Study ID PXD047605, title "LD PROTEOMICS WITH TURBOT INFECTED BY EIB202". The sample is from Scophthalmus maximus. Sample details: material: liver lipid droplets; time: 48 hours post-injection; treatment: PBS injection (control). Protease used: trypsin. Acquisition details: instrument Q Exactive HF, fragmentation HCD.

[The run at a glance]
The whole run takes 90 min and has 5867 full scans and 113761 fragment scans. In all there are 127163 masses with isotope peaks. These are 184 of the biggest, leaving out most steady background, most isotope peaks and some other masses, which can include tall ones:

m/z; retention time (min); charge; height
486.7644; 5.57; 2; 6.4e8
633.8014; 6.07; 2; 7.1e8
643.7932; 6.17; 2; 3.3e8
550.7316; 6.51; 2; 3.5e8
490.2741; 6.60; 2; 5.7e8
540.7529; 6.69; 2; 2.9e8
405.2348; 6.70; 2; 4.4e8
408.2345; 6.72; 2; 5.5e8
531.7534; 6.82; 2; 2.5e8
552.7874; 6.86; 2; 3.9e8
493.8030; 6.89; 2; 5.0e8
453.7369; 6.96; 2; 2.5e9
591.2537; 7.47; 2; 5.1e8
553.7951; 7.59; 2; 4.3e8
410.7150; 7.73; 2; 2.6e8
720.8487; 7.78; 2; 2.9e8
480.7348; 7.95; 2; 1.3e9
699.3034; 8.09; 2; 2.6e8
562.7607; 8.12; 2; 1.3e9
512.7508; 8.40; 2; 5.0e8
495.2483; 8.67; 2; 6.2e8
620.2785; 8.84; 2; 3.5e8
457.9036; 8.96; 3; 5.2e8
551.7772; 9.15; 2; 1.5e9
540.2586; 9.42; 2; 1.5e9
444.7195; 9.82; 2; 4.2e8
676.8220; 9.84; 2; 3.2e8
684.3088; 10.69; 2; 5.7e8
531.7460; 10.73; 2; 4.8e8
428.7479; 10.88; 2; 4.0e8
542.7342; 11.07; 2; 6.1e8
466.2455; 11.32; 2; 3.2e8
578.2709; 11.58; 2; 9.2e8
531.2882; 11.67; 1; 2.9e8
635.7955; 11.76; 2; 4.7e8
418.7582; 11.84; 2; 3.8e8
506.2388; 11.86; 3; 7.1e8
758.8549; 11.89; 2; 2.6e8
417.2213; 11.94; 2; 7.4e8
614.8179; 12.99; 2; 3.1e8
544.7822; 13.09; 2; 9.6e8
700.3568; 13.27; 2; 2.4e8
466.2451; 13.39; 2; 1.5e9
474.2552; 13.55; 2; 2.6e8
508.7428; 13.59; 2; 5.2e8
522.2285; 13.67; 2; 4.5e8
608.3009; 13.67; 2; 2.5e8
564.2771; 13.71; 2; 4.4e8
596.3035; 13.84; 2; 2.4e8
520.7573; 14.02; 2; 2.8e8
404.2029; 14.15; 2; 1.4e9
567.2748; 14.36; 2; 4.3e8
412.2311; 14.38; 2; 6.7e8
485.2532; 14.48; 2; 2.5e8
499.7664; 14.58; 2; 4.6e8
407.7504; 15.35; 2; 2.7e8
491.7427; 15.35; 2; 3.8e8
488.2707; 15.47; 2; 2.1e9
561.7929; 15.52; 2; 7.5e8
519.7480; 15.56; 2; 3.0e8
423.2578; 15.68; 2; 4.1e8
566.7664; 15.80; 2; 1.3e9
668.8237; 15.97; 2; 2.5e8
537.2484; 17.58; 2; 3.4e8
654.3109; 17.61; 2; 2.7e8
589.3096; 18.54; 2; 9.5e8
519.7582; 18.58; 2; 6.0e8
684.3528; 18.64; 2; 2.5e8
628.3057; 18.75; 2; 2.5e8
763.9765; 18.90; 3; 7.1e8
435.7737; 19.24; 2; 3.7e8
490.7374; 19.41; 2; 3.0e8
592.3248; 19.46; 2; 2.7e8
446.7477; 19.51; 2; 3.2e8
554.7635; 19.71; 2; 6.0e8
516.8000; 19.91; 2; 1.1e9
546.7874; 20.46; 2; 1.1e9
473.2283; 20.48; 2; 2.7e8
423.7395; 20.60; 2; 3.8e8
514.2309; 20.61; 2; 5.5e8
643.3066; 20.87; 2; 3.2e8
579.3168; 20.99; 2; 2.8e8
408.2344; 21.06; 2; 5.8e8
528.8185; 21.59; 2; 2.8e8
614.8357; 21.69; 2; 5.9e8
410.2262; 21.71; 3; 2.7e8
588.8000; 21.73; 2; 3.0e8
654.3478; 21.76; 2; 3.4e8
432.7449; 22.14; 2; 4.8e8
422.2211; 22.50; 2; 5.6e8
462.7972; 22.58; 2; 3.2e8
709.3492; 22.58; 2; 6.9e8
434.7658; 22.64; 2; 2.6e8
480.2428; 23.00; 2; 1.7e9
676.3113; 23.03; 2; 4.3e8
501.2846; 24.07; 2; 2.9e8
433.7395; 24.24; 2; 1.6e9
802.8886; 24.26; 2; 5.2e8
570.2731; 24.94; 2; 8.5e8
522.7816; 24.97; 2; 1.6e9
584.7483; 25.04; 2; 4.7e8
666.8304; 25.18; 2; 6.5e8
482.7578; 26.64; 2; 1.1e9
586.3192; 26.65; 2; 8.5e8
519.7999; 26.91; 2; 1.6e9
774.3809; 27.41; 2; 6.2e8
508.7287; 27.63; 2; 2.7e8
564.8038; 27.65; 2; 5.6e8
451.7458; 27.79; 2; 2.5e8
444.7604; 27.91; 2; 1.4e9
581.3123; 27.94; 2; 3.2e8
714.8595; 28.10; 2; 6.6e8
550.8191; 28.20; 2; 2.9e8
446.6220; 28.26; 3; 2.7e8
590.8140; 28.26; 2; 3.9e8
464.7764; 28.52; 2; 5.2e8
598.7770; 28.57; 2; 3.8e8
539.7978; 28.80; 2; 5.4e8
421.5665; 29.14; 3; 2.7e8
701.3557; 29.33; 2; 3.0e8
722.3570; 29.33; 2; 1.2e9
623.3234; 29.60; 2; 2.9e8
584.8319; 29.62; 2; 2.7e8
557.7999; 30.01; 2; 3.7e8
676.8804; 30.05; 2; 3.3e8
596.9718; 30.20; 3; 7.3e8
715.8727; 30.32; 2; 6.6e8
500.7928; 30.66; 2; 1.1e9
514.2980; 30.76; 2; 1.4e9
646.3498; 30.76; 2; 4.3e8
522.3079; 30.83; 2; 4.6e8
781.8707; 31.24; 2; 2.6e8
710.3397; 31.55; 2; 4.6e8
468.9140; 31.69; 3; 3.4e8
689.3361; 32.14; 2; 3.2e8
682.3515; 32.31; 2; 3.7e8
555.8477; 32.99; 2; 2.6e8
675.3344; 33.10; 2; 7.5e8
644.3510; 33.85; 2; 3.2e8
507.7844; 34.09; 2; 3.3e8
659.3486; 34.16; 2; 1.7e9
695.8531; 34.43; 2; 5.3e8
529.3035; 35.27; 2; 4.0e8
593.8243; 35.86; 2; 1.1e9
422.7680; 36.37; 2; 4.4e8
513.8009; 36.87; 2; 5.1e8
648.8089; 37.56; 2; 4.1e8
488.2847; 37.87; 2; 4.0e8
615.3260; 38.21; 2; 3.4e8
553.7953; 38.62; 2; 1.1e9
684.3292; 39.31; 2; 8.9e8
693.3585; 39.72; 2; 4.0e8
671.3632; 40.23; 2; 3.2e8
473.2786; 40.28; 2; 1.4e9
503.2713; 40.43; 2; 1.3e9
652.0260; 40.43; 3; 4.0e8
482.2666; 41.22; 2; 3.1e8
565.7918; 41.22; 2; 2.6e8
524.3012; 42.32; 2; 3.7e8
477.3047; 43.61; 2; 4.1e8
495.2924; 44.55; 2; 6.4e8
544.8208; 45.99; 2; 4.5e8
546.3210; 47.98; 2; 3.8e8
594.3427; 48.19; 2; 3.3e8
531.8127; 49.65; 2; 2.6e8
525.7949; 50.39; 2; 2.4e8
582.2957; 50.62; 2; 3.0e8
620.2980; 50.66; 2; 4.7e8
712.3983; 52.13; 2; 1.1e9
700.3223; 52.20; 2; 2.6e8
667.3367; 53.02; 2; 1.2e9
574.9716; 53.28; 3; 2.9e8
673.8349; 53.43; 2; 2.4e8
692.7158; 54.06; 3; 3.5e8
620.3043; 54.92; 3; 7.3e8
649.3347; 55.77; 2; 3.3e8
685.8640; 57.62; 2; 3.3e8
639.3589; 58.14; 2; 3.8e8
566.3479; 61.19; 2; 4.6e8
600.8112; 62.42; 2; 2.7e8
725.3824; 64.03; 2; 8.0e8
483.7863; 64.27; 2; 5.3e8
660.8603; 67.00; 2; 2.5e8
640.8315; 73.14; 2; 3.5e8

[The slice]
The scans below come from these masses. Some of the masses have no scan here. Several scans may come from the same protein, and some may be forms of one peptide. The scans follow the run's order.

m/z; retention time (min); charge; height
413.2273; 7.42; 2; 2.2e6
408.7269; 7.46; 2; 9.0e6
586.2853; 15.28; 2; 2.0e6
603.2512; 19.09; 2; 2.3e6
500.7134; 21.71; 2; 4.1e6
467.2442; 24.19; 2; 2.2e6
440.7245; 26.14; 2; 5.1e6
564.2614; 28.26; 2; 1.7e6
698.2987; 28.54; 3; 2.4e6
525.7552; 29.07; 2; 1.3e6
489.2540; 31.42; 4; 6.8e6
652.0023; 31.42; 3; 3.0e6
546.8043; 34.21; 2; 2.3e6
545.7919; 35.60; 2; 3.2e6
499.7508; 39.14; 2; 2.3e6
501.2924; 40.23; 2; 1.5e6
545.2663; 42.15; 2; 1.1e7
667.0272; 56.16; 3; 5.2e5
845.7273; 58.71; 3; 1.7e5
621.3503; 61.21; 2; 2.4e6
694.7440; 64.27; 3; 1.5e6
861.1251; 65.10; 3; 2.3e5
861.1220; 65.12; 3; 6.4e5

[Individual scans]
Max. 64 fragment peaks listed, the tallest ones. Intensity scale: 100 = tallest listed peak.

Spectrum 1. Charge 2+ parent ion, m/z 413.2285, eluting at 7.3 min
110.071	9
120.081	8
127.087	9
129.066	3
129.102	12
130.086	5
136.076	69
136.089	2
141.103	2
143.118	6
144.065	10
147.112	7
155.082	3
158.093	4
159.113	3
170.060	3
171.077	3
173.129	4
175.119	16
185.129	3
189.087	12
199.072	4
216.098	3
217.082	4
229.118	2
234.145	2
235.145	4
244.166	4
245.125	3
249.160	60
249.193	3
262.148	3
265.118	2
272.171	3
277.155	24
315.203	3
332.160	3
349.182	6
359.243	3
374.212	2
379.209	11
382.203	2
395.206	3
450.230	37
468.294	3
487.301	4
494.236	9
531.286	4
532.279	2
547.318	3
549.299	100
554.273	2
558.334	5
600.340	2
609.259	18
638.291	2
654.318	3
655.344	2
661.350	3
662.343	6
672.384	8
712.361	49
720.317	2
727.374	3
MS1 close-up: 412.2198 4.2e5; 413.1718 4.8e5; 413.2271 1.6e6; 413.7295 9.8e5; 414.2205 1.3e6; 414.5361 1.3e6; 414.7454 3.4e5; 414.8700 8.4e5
Matched peaks:
Imm-Y: 136.076
y1-17: 158.093
TS-18 internal: 171.077
y1: 175.119
TS internal: 189.087
y2-17: 245.125
a2: 249.160
y2: 262.148
b2: 277.155
y3-17: 332.160
y3: 349.182
y4: 450.230
y5-18: 531.286
y5: 549.299
y6: 712.361
Peptide: IYVTSSR, very high, 99%
Source protein: Vitronectin a (VTN, A0A8D3B6X1)

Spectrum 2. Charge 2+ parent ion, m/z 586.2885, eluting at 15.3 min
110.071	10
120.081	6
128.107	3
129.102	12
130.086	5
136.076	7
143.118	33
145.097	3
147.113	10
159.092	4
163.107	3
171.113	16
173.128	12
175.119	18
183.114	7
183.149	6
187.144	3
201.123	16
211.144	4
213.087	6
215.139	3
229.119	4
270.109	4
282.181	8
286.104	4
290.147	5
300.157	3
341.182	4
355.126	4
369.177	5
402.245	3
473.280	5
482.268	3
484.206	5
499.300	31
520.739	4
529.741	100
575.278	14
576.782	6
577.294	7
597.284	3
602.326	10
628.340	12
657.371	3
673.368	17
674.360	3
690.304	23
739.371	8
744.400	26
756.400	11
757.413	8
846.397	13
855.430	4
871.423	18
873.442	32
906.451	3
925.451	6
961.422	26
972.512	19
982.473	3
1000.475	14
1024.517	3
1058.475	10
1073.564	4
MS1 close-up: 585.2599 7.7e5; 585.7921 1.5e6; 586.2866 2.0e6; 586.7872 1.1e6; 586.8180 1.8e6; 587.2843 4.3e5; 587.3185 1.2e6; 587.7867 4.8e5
Matched peaks:
a2: 143.118
b2: 171.113
y1: 175.119
b3: 300.157
y3: 402.245
y4-17: 482.268
y4: 499.300
p-18(2+): 576.782
y5: 628.340
y6-17: 739.371
y6: 756.400
y7: 871.423
y8-18: 982.473
y8: 1000.475
Peptide: GLEDQEPNIR with an M+1 precursor, high, 90%
Source protein: Poly [ADP-ribose] polymerase (F2P81_025179, A0A6A4RL20)

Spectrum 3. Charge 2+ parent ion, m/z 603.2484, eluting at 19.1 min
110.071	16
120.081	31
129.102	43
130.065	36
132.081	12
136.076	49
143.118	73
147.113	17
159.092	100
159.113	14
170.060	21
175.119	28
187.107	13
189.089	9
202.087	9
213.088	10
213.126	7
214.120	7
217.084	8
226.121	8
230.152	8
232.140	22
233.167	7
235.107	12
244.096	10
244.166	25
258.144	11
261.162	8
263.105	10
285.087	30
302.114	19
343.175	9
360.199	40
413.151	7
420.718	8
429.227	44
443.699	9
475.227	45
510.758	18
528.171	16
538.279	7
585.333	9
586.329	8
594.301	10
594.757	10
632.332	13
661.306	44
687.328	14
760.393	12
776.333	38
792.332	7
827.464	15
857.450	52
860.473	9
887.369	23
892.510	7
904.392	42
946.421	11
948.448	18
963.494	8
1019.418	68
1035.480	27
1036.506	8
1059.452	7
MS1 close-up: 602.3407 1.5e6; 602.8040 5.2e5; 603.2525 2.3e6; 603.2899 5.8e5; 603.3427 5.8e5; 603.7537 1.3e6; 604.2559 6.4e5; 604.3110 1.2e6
Matched peaks:
Imm-W: 159.092
y1: 175.119
y2: 232.140
b2: 302.114
y3-17: 343.175
y3: 360.199
y7-18(2+): 443.699
y4: 475.227
b4-17: 528.171
y5: 661.306
y6: 776.333
y7-17: 887.369
y7: 904.392
y8: 1019.418
Peptide: WDQDWDQGR, high, 90%
Source protein: Vitronectin a (VTN, A0A8D3B6X1)

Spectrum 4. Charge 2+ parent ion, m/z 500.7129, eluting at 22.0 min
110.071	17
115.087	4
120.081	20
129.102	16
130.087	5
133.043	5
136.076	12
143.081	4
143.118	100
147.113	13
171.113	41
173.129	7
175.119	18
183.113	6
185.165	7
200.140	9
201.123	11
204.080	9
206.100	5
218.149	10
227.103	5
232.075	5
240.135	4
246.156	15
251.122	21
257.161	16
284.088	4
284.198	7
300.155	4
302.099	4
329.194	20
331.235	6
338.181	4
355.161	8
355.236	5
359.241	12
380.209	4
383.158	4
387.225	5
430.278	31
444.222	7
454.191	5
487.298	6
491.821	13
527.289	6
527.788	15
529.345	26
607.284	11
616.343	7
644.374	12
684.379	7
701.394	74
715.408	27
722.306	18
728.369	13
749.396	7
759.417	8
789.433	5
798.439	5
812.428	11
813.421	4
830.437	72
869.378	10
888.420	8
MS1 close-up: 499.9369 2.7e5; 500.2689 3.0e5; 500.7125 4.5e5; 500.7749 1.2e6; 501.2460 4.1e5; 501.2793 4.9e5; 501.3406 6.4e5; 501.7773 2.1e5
Matched peaks: no ion series assigned
Peptide: unidentified
Part of the spectrum fits: GLEGDVAIAR (2+, m/z 500.77): b2 171.113, y1 175.119, y2 246.156, b3 300.155, y3 359.241, y4 430.278, y5 529.345, y6 644.374, y7 701.394, y8 830.437

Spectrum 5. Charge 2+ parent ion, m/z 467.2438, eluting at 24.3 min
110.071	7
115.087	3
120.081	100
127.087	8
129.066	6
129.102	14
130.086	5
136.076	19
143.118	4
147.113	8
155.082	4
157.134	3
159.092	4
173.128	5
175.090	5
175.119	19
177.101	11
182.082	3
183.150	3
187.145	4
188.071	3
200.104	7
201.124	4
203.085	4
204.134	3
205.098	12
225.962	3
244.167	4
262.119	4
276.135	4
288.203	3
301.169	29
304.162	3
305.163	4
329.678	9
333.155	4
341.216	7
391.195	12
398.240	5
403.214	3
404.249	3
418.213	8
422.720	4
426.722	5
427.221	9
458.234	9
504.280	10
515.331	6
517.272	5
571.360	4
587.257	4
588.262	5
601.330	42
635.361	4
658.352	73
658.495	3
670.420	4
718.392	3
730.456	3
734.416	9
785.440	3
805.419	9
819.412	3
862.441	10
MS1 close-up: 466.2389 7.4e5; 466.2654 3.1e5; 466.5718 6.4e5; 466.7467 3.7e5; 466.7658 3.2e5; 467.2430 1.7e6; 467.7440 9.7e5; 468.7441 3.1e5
Matched peaks:
Imm-F: 120.081
GP-28 internal: 127.087
b2: 129.066
GP internal: 155.082
LS-28 internal: 173.128
y1: 175.119
GF-28 internal: 177.101
LS internal: 201.124
GF internal: 205.098
GFG internal: 262.119
b3: 276.135
y5(2+): 301.169
y2: 304.162
a4: 305.163
y6(2+): 329.678
b4: 333.155
y3: 391.195
y7(2+): 403.214
y8-18(2+): 422.720
PLSE internal: 427.221
p-18(2+): 458.234
y4: 504.280
y5: 601.330
y6: 658.352
y7: 805.419
y8: 862.441
Peptide: AGFGPLSER, very high, 99%
Source protein: Fibronectin type-III domain-containing protein 3A (FNDC3A, A0A8D2ZLX9)

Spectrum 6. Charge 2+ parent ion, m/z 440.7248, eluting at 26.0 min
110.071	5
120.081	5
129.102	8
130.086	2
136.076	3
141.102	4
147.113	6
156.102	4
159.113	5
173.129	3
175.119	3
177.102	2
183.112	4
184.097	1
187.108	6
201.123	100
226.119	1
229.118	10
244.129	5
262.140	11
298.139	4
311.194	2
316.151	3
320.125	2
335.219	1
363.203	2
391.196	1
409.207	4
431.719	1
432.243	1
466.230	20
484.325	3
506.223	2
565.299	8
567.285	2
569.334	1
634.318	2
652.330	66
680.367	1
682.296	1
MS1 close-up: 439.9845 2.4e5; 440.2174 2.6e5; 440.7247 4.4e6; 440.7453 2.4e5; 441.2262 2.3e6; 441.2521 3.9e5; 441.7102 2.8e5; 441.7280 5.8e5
Matched peaks:
Imm-F: 120.081
y1-18: 129.102
y1-17: 130.086
y1: 147.113
SV-28 internal: 159.113
SV internal: 187.108
a2: 201.123
b2: 229.118
y2-18: 244.129
y2: 262.140
b3-18: 298.139
b3: 316.151
GFD internal: 320.125
y3-18: 391.196
y3: 409.207
p-18(2+): 431.719
y4: 466.230
y5: 565.299
y6-18: 634.318
y6: 652.330
Peptide: DISVGFDK, very high, 99%
Source protein: Vitronectin a (VTN, A0A8D3B6X1)

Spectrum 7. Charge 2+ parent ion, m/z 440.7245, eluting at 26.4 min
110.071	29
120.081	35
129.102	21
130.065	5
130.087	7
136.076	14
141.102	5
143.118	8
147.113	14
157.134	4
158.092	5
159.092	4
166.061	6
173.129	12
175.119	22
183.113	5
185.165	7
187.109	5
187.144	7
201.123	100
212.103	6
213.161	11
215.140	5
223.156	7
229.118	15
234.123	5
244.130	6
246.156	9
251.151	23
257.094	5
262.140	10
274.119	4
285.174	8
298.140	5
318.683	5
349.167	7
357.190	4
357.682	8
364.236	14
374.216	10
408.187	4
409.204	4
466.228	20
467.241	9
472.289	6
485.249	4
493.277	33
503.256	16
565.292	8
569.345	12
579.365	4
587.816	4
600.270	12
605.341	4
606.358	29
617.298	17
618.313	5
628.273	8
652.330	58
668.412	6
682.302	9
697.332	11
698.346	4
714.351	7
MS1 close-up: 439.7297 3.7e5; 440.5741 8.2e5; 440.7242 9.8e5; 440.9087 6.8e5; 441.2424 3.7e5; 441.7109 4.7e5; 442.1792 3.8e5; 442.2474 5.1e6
The same precursor as scan 6 and at about the same time. Shared peaks include scan 6's b2, y1, y2, y3, y4, y5 and y6.
Matched peaks:
Imm-F: 120.081
y1-18: 129.102
y1-17: 130.087
y1: 147.113
a2: 201.123
b2: 229.118
y2-18: 244.130
y2: 262.140
b3-18: 298.140
y3: 409.204
y4: 466.228
y5: 565.292
y6: 652.330
Peptide: DISVGFDK, very high, 99%
Source protein: Vitronectin a (VTN, A0A8D3B6X1)

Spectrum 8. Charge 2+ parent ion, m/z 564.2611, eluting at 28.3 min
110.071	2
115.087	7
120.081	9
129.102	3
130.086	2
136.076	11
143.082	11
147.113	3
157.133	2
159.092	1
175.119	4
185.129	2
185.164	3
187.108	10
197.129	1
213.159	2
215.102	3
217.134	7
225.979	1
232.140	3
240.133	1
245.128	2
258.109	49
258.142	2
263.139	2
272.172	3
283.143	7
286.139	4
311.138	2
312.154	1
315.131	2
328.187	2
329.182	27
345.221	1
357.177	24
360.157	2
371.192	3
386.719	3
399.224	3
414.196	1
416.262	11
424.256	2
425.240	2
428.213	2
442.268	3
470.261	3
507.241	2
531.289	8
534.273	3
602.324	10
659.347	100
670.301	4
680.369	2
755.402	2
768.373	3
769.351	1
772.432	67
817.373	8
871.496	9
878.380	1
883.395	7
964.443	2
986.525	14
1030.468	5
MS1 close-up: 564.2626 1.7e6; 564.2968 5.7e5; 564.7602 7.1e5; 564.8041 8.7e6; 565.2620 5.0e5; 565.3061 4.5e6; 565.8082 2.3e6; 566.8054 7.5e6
Matched peaks:
Imm-F: 120.081
y1-18: 129.102
y1-17: 130.086
y1: 147.113
a2: 217.134
b2: 245.128
y2-17: 258.142
b3: 360.157
y4: 534.273
y6: 768.373
y7: 883.395
y8: 1030.468
Peptide: PFDSFMQQK, moderate, 75%
Source protein: Vitronectin a (VTN, A0A8D3B6X1), if the peptide is right

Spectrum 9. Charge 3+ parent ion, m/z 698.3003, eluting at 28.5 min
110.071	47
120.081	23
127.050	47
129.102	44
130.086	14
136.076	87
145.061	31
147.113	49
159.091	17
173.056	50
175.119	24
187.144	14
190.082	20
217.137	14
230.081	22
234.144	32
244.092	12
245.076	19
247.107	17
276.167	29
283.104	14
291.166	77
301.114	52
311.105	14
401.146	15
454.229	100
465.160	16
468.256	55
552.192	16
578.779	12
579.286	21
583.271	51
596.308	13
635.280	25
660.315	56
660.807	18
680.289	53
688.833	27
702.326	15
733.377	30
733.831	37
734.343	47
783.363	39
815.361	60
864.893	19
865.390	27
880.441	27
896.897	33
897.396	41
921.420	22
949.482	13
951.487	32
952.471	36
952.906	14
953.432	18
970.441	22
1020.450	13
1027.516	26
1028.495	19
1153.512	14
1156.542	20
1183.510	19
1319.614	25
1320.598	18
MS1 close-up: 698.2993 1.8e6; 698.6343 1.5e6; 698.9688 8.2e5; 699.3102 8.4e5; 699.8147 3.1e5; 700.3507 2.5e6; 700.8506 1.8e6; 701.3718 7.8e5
Matched peaks:
Imm-H: 110.071
Imm-F: 120.081
y1-18: 129.102
y1-17: 130.086
Imm-Y: 136.076
a2: 145.061
y1: 147.113
b2: 173.056
DQ internal: 244.092
b3-18: 283.104
b3: 301.114
YM[+15.9949] internal: 311.105
y4: 468.256
y9(2+): 578.779
y5-17: 579.286
y5: 596.308
y10(2+): 660.315
y6: 733.377
y11(2+): 733.831
y12-64(2+): 783.363
y12(2+): 815.361
y13-64(2+): 864.893
y13-64(2+) isotope: 865.390
y7: 880.441
y13(2+): 896.897
y13(2+) isotope: 897.396
y8: 1027.516
y9: 1156.542
y10: 1319.614
Peptide: GDQYYM[+15.9949]YEFFHQPSHK, very high, 99%
Source protein: Vitronectin a (VTN, A0A8D3B6X1)

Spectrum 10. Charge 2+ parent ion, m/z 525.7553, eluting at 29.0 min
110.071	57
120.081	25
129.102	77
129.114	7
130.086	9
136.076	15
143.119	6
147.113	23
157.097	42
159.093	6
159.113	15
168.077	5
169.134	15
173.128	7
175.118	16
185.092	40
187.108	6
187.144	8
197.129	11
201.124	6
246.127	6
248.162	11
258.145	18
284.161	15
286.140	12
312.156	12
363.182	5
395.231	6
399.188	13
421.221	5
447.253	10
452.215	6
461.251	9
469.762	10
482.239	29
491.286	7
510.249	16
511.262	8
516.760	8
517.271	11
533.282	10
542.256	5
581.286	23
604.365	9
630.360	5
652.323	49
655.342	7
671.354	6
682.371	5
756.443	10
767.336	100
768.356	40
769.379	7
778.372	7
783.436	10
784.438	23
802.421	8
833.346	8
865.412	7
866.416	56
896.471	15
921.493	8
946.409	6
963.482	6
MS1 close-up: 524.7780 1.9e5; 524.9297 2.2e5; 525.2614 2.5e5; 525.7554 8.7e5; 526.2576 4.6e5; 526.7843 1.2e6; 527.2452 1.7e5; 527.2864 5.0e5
Matched peaks:
Imm-F: 120.081
Imm-R: 129.114
a2: 157.097
PV-28 internal: 169.134
y1: 175.118
b2: 185.092
PV internal: 197.129
b3: 284.161
VDA internal: 286.140
PVD internal: 312.156
y3: 363.182
b4: 399.188
b5-18: 452.215
y9(2+): 482.239
y4: 510.249
y5: 581.286
y6: 652.323
y8: 866.416
y9: 963.482
Peptide: SPVDAAFMGR, very high, 99%
Source protein: Vitronectin a (VTN, A0A8D3B6X1)

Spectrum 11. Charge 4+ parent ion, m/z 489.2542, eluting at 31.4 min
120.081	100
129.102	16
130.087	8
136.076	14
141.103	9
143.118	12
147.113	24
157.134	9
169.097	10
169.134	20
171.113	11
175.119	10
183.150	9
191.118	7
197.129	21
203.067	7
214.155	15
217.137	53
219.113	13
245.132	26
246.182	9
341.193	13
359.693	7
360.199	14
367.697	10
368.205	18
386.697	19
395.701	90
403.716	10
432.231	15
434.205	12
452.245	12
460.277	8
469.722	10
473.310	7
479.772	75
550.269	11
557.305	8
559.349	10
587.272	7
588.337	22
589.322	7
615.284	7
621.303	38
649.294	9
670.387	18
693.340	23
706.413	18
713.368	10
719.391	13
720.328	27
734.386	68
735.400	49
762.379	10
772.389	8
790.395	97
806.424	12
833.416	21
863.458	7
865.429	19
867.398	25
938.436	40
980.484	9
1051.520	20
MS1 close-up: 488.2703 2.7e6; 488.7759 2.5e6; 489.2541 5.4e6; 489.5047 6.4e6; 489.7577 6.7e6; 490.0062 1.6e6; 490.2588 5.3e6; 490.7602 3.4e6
Matched peaks:
Imm-F: 120.081
y1-18: 129.102
y1-17: 130.087
y1: 147.113
a2: 183.150
y3: 341.193
y8-18(2+): 386.697
y8(2+): 395.701
y9(2+): 452.245
PASGHH internal: 587.272
PDHLDA internal: 649.294
y7: 693.340
b7: 762.379
y8-18: 772.389
y8: 790.395
b8: 833.416
b9: 980.484
b10: 1051.520
Peptide: IPDHLDAAFALPASGHHGK, high, 90%
Source protein: Vitronectin a (VTN, A0A8D3B6X1)
Likely also present: IMIAM[+15.9949]LDR (2+, m/z 489.76): y1 175.119, b2 245.132, y4 550.269, y5 621.303, y6 734.386, y7 865.429

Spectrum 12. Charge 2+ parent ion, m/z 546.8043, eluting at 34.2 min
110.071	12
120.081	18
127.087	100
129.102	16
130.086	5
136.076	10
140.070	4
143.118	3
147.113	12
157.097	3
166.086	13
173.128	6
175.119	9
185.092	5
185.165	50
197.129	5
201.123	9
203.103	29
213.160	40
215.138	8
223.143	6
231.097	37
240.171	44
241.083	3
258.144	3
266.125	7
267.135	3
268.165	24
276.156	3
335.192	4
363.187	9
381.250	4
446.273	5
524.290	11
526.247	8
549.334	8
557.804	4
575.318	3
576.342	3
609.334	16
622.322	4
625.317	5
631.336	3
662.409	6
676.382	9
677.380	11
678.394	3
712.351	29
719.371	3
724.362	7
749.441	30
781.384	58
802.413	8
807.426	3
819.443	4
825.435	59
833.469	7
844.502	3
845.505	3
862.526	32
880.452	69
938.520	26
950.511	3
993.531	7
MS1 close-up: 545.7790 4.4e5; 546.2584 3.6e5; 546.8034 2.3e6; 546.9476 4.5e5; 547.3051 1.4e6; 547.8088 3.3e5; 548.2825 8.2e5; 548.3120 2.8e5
Matched peaks:
Imm-Y: 136.076
y1: 175.119
a2: 185.165
b2: 213.160
y4: 446.273
y5: 609.334
y6: 724.362
y7: 781.384
y8: 880.452
y9: 993.531
Peptide: VLVGDYTLGR, very high, 99%
Source protein: Poly [ADP-ribose] polymerase (F2P81_025179, A0A6A4RL20)
Likely also present: TEISLTLTSK (2+, m/z 546.81): y1 147.113, b2 231.097, y3 335.192, y6 662.409, y7 749.441, y8 862.526

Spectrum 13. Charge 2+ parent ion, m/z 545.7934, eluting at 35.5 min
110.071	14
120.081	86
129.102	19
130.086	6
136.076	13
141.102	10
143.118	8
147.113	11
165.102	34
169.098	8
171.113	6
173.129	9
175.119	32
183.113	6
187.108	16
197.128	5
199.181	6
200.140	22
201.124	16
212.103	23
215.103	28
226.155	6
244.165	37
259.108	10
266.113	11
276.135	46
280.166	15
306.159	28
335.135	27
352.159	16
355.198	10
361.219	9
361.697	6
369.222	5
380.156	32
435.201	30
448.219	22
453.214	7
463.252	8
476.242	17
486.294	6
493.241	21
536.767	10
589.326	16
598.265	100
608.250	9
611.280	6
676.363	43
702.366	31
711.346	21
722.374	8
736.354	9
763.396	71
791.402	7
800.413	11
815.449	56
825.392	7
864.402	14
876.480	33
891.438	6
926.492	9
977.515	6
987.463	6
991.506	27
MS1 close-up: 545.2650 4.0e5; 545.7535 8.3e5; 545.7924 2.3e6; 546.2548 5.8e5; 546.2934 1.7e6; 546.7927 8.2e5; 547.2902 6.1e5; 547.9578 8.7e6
Matched peaks:
Imm-F: 120.081
y1-18: 129.102
y1-17: 130.086
y1: 147.113
y2-18: 226.155
y2: 244.165
b2-17: 259.108
b2: 276.135
y3-18: 355.198
a3: 361.219
y8-18(2+): 463.252
y4: 486.294
y6: 702.366
y7: 815.449
y8-17: 926.492
Peptide: FQISEIEPK, very high, 99%
Source protein: N-terminal amino-acid N(alpha)-acetyltransferase NatA (NAA10, A0A8D3BZK5)

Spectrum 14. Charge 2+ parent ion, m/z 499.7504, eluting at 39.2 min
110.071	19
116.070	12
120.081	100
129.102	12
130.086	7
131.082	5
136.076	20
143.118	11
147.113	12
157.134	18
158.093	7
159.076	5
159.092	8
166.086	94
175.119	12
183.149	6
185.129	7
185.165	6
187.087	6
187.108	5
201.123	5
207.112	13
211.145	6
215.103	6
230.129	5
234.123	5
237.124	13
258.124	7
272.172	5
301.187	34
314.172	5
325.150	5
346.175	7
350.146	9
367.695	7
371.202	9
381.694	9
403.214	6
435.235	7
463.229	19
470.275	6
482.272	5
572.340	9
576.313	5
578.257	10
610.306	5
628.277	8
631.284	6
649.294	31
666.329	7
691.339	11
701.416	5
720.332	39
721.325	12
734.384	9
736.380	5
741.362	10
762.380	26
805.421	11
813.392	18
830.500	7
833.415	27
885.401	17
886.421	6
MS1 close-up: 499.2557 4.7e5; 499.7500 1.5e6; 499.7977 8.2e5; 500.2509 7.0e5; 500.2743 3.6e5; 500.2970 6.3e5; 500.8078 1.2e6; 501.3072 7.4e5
Matched peaks:
Imm-H: 110.071
Imm-F: 120.081
y1: 166.086
a2: 183.149
b2: 211.145
y2: 237.124
b6(2+): 346.175
PDH internal: 350.146
b7(2+): 381.694
a4: 435.235
b4: 463.229
b5: 576.313
PDHLD internal: 578.257
PDHLDA internal: 649.294
b6: 691.339
a7: 734.384
b7: 762.380
a8: 805.421
b8: 833.415
y8: 885.401
Peptide: IPDHLDAAF, very high, 99%
Source protein: Vitronectin a (VTN, A0A8D3B6X1)

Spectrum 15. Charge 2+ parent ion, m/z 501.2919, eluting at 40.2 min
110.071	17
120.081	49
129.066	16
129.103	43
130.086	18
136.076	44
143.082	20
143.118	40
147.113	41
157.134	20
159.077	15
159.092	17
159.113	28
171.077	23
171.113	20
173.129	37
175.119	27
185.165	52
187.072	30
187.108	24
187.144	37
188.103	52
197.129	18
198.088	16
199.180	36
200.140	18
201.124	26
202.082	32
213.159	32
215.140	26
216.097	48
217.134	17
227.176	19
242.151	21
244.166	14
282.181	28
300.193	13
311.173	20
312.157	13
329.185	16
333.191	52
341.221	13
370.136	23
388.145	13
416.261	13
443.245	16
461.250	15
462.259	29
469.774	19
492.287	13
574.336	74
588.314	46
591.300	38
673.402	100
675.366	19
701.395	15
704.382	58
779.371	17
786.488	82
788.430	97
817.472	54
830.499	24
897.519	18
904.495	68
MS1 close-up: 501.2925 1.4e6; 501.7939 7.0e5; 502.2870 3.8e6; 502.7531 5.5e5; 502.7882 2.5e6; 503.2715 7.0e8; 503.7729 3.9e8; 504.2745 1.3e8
Matched peaks:
y1-18: 129.103
y1-17: 130.086
y1: 147.113
Imm-W: 159.092
a2: 188.103
b2-18: 198.088
b2: 216.097
b3-18: 311.173
b3-17: 312.157
b3: 329.185
y2: 333.191
y3: 461.250
p-18(2+): 492.287
y4: 574.336
y5: 673.402
y6: 786.488
Peptide: NTLVLQWK, very high, 99%
Source protein: Fibronectin type-III domain-containing protein 3A (FNDC3A, A0A8D2ZLX9)
Likely also present: VSILESLDK (2+, m/z 502.29): b2 187.108, b3 300.193, y4 462.259, y5 591.300, y6 704.382, y7 817.472, y8 904.495

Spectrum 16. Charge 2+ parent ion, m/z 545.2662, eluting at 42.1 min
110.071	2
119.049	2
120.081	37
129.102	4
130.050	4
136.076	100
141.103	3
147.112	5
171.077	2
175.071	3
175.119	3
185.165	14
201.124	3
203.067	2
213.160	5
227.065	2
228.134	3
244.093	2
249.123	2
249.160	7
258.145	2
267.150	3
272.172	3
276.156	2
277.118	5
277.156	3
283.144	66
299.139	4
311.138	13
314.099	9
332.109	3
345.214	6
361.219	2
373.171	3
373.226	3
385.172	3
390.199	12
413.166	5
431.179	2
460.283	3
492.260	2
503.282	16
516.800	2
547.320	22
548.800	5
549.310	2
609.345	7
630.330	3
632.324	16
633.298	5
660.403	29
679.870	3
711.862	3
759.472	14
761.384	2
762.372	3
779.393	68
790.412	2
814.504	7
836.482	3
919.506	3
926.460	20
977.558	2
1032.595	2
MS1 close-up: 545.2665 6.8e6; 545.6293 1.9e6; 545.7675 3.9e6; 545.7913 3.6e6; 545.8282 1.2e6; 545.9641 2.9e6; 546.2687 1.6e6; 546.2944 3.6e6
Matched peaks:
Imm-F: 120.081
y1-18: 129.102
Imm-Y: 136.076
y1: 147.112
LN internal: 228.134
NE internal: 244.093
FE-28 internal: 249.123
y2-18: 258.145
y2: 276.156
FE internal: 277.118
a2: 283.144
b2: 311.138
y3-17: 373.171
y3: 390.199
y4: 503.282
y5: 632.324
y6-18: 761.384
y6-17: 762.372
y6: 779.393
y7: 926.460
Peptide: YFFELNEK, very high, 99%
Source protein: Vitronectin a (VTN, A0A8D3B6X1)

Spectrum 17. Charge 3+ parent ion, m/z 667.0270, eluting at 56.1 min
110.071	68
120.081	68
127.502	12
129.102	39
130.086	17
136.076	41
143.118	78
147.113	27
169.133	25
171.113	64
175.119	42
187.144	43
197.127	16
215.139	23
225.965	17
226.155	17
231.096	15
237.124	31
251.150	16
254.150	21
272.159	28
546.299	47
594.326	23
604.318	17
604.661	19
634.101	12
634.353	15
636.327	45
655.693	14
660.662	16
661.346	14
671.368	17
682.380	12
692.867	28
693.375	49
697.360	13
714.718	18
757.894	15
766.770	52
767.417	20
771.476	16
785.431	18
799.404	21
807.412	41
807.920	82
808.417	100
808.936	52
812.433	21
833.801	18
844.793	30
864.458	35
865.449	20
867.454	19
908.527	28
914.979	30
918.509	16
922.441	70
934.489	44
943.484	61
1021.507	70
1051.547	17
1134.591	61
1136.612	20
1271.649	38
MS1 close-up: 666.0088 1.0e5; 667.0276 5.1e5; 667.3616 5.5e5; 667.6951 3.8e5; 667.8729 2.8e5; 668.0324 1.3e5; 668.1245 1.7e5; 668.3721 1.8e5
Matched peaks:
Imm-H: 110.071
Imm-F: 120.081
a2: 143.118
b2: 171.113
y1: 175.119
TL-28 internal: 187.144
TL-18 internal: 197.127
TL internal: 215.139
TE internal: 231.096
IH internal: 251.150
b3-18: 254.150
b3: 272.159
y5: 546.299
y11(2+): 636.327
p-17(3+): 661.346
y12(2+): 692.867
y6: 693.375
y14-17(2+): 799.404
y7: 807.412
y14(2+): 807.920
y14(2+) isotope: 808.417
y15(2+): 864.458
y16(2+): 914.979
y8: 922.441
y17-18(2+): 934.489
y17(2+): 943.484
y9: 1021.507
y10: 1134.591
y11: 1271.649
Peptide: LGTLTEIHLVDNFGNTVR, very high, 99%
Source protein: Poly [ADP-ribose] polymerase (F2P81_025179, A0A6A4RL20)

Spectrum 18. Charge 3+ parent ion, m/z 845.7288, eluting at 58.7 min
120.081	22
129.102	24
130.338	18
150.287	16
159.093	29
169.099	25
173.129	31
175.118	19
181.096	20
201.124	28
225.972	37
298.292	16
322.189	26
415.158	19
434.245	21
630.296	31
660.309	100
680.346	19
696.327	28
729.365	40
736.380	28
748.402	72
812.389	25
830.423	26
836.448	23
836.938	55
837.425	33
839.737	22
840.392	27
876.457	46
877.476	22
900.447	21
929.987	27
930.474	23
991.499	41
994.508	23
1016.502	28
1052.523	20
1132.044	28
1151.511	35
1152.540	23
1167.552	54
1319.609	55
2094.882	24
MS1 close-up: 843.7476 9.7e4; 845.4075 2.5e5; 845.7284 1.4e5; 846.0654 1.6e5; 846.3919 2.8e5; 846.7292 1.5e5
Matched peaks:
Imm-F: 120.081
Imm-W: 159.093
AP internal: 169.099
VT-28 internal: 173.129
y1: 175.118
VT internal: 201.124
y2: 322.189
b6: 630.296
y12(2+): 660.309
b7: 729.365
y6: 748.402
b8-18: 812.389
b8: 830.423
p-18(3+): 839.737
y8: 876.457
y9: 991.499
b9: 1016.502
y19(2+): 1052.523
y10: 1151.511
y21-17(2+): 1167.552
y12: 1319.609
Peptide: SPSC[+57.0215]VVVTWEAPAC[+57.0215]N[+0.9840]GAPVTEFR, very high, 99%
Source protein: Fibronectin type-III domain-containing protein 3A (FNDC3A, A0A8D2ZLX9)

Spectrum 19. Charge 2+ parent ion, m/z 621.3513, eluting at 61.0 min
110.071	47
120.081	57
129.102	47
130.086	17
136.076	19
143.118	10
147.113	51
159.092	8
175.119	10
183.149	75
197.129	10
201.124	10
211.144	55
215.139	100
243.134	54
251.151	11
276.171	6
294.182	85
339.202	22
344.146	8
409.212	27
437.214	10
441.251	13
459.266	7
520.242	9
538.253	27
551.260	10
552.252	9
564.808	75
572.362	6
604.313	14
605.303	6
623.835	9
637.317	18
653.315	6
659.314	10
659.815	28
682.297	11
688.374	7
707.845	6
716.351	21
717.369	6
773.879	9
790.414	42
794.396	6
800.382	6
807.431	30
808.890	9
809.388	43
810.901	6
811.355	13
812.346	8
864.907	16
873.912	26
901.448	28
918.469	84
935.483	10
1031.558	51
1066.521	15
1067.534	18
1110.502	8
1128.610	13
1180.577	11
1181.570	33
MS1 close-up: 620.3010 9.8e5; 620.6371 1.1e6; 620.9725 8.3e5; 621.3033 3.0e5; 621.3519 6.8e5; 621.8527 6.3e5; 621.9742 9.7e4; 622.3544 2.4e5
Matched peaks:
Imm-F: 120.081
y1-18: 129.102
y1-17: 130.086
Imm-Y: 136.076
y1: 147.113
a2: 183.149
b2: 211.144
y2-18: 276.171
y2: 294.182
PIQ internal: 339.202
y3: 441.251
y9(2+): 564.808
y4: 604.313
y6: 790.414
y7-17: 901.448
y7: 918.469
y8: 1031.558
y9: 1128.610
Peptide: LPIQSVYFFK, very high, 99%
Source protein: Vitronectin a (VTN, A0A8D3B6X1)

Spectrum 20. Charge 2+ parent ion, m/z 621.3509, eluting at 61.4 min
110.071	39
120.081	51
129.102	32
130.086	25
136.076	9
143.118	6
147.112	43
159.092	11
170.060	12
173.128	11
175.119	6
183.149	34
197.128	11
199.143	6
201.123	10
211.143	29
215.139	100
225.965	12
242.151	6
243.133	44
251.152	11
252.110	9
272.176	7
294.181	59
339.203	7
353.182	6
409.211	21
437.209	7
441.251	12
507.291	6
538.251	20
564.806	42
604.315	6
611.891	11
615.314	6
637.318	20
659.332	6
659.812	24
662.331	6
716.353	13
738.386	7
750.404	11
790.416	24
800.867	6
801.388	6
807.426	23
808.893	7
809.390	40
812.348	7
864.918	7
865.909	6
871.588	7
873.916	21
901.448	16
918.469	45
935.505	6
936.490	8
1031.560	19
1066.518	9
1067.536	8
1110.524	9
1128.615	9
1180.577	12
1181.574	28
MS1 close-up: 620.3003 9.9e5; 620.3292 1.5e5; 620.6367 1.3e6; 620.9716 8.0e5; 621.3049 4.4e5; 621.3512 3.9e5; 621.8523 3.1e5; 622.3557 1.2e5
Same precursor as scan 19 and at about the same time. Recurring here: that scan's y2, y3, y4, y6, y7, y8, y9 and y9(2+).
Matched peaks:
Imm-F: 120.081
y1-18: 129.102
y1-17: 130.086
Imm-Y: 136.076
y1: 147.112
a2: 183.149
b2: 211.143
y2: 294.181
PIQ internal: 339.203
y3: 441.251
y9(2+): 564.806
y4: 604.315
y6: 790.416
y7-17: 901.448
y7: 918.469
y8: 1031.560
y9: 1128.615
Peptide: LPIQSVYFFK, very high, 99%
Source protein: Vitronectin a (VTN, A0A8D3B6X1)

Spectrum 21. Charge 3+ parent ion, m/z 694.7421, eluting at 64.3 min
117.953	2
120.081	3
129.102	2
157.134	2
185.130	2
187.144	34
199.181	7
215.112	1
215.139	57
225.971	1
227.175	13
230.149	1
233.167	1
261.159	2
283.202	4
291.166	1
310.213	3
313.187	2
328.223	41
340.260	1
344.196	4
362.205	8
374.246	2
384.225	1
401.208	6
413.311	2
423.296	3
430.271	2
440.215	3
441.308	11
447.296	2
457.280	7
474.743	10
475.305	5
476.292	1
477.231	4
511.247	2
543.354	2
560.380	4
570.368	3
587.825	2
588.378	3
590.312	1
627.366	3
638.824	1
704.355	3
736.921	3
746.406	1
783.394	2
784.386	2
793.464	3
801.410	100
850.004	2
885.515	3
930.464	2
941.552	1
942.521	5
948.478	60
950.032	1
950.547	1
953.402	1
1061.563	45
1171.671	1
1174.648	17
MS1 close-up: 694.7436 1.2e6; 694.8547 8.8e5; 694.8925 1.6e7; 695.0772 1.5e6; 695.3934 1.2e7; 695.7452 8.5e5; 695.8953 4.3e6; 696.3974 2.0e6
Matched peaks:
y1-18: 129.102
a2: 157.134
b2: 185.130
b3: 313.187
b4: 384.225
y14(2+): 736.921
y7: 746.406
y15(2+): 793.464
y16(2+): 850.004
y17(2+): 885.515
y9: 942.521
y11: 1171.671
Peptide: ALQALLSTITKPVVSDVQAK, high, 90%
Source protein: Fibronectin type-III domain-containing protein 3A (FNDC3A, A0A8D2ZLX9)
Likely also present: TLILFPNIDAGSK (2+, m/z 694.89): b2 215.139, y3 291.166, b3 328.223, y4 362.205, b4 441.308, y5 477.231, b5 588.378, y6 590.312, y7 704.355, y8 801.410, y9 948.478, y10 1061.563, y11 1174.648

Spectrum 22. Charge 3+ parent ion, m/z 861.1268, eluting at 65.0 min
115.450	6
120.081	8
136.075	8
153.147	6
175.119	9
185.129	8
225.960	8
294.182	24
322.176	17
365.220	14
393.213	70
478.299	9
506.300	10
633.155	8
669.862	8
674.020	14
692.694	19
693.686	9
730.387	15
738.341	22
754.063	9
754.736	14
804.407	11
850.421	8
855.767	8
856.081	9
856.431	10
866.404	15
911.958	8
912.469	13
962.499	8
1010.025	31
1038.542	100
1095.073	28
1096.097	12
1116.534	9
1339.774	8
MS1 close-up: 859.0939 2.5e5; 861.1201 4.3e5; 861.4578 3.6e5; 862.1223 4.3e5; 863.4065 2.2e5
Matched peaks:
Imm-Y: 136.075
y1: 175.119
IA internal: 185.129
a3: 294.182
b3: 322.176
a4: 365.220
b4: 393.213
a5: 478.299
b5: 506.300
y6: 738.341
y20(3+): 754.063
y13(2+): 804.407
y7: 866.404
y15(2+): 911.958
y17(2+): 1010.025
y18(2+): 1038.542
y19(2+): 1095.073
y9: 1116.534
Peptide: [-17.0265]-QPIAIGPVSQHIIQHLQPDTSYR, high, 90%
Source protein: Fibronectin type-III domain-containing protein 3A (FNDC3A, A0A8D2ZLX9)

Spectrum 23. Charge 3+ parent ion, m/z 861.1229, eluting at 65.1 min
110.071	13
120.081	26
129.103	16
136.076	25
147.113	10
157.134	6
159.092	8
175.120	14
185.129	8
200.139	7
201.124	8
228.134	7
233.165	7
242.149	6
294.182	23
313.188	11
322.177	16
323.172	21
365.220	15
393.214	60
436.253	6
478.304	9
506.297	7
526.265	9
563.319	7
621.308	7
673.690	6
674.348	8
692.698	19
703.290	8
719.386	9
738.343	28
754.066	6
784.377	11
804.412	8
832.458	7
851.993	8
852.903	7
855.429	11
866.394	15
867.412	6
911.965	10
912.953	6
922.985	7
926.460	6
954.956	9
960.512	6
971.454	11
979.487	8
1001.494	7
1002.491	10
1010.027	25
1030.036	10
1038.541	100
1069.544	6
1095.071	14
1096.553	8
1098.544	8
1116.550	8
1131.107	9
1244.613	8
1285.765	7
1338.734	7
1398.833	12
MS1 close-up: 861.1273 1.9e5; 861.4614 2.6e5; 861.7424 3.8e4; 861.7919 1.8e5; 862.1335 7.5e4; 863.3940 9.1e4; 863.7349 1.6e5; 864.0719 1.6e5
Same precursor as scan 22 and at about the same time. Shared peaks include that scan's y7, y9, y13(2+), y15(2+), y17(2+), y18(2+), y19(2+) and y20(3+).
Matched peaks:
Imm-H: 110.071
Imm-Y: 136.076
IA-28 internal: 157.134
y1: 175.120
IA internal: 185.129
IQ internal: 242.149
a3: 294.182
b3: 322.177
a4: 365.220
b4: 393.214
a5: 478.304
b5: 506.297
y4: 526.265
b6: 563.319
y6: 738.343
y20(3+): 754.066
y13(2+): 804.412
y7: 866.394
y15(2+): 911.965
y8: 979.487
y17(2+): 1010.027
y18-17(2+): 1030.036
y18(2+): 1038.541
y19(2+): 1095.071
y9-18: 1098.544
y9: 1116.550
y10: 1244.613
Peptide: [-17.0265]-QPIAIGPVSQHIIQHLQPDTSYR, very high, 99%
Source protein: Fibronectin type-III domain-containing protein 3A (FNDC3A, A0A8D2ZLX9)

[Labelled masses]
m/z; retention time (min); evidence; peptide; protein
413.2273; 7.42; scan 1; IYVTSSR; VTN
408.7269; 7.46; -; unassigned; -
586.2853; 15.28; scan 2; GLEDQEPNIR with an M+1 precursor; Poly [ADP-ribose] polymerase (A0A6A4RL20)
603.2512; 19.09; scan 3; WDQDWDQGR; VTN
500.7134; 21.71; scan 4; unassigned; -
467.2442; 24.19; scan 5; AGFGPLSER; FNDC3A
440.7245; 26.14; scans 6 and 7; DISVGFDK; VTN
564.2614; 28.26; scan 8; PFDSFMQQK (uncertain); VTN, if the peptide is right
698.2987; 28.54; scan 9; GDQYYM[+15.9949]YEFFHQPSHK; VTN
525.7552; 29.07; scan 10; SPVDAAFMGR; VTN
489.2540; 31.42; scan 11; IPDHLDAAFALPASGHHGK; VTN
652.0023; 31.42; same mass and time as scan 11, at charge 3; IPDHLDAAFALPASGHHGK; VTN
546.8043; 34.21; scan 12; VLVGDYTLGR; Poly [ADP-ribose] polymerase (A0A6A4RL20)
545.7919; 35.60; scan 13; FQISEIEPK; NAA10
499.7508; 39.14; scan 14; IPDHLDAAF; VTN
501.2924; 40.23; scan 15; NTLVLQWK; FNDC3A
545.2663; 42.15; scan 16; YFFELNEK; VTN
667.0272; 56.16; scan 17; LGTLTEIHLVDNFGNTVR; Poly [ADP-ribose] polymerase (A0A6A4RL20)
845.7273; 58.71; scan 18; SPSC[+57.0215]VVVTWEAPAC[+57.0215]N[+0.9840]GAPVTEFR; FNDC3A
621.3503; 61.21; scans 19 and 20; LPIQSVYFFK; VTN
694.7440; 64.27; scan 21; ALQALLSTITKPVVSDVQAK; FNDC3A
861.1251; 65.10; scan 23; [-17.0265]-QPIAIGPVSQHIIQHLQPDTSYR; FNDC3A
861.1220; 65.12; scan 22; [-17.0265]-QPIAIGPVSQHIIQHLQPDTSYR; FNDC3A

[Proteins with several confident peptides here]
- Scans 1, 3, 6, 7, 9, 10, 11, 14, 16, 19 and 20: 9 peptides of Vitronectin a (VTN, A0A8D3B6X1). These scans cover residues 217-224, 280-306, 314-329, 384-400, 489-497 and 525-534 of its 574 residues. Scan 8 may belong here too.
- Scans 2, 12 and 17: 3 peptides of Poly [ADP-ribose] polymerase (F2P81_025179, A0A6A4RL20). These scans cover residues 843-860, 1768-1777 and 2025-2034 of its 2082 residues.
- Scans 5, 15, 18, 21, 22 and 23: 5 peptides of Fibronectin type-III domain-containing protein 3A (FNDC3A, A0A8D2ZLX9). These scans cover residues 301-320, 428-435, 784-792, 814-836 and 973-995 of its 1272 residues.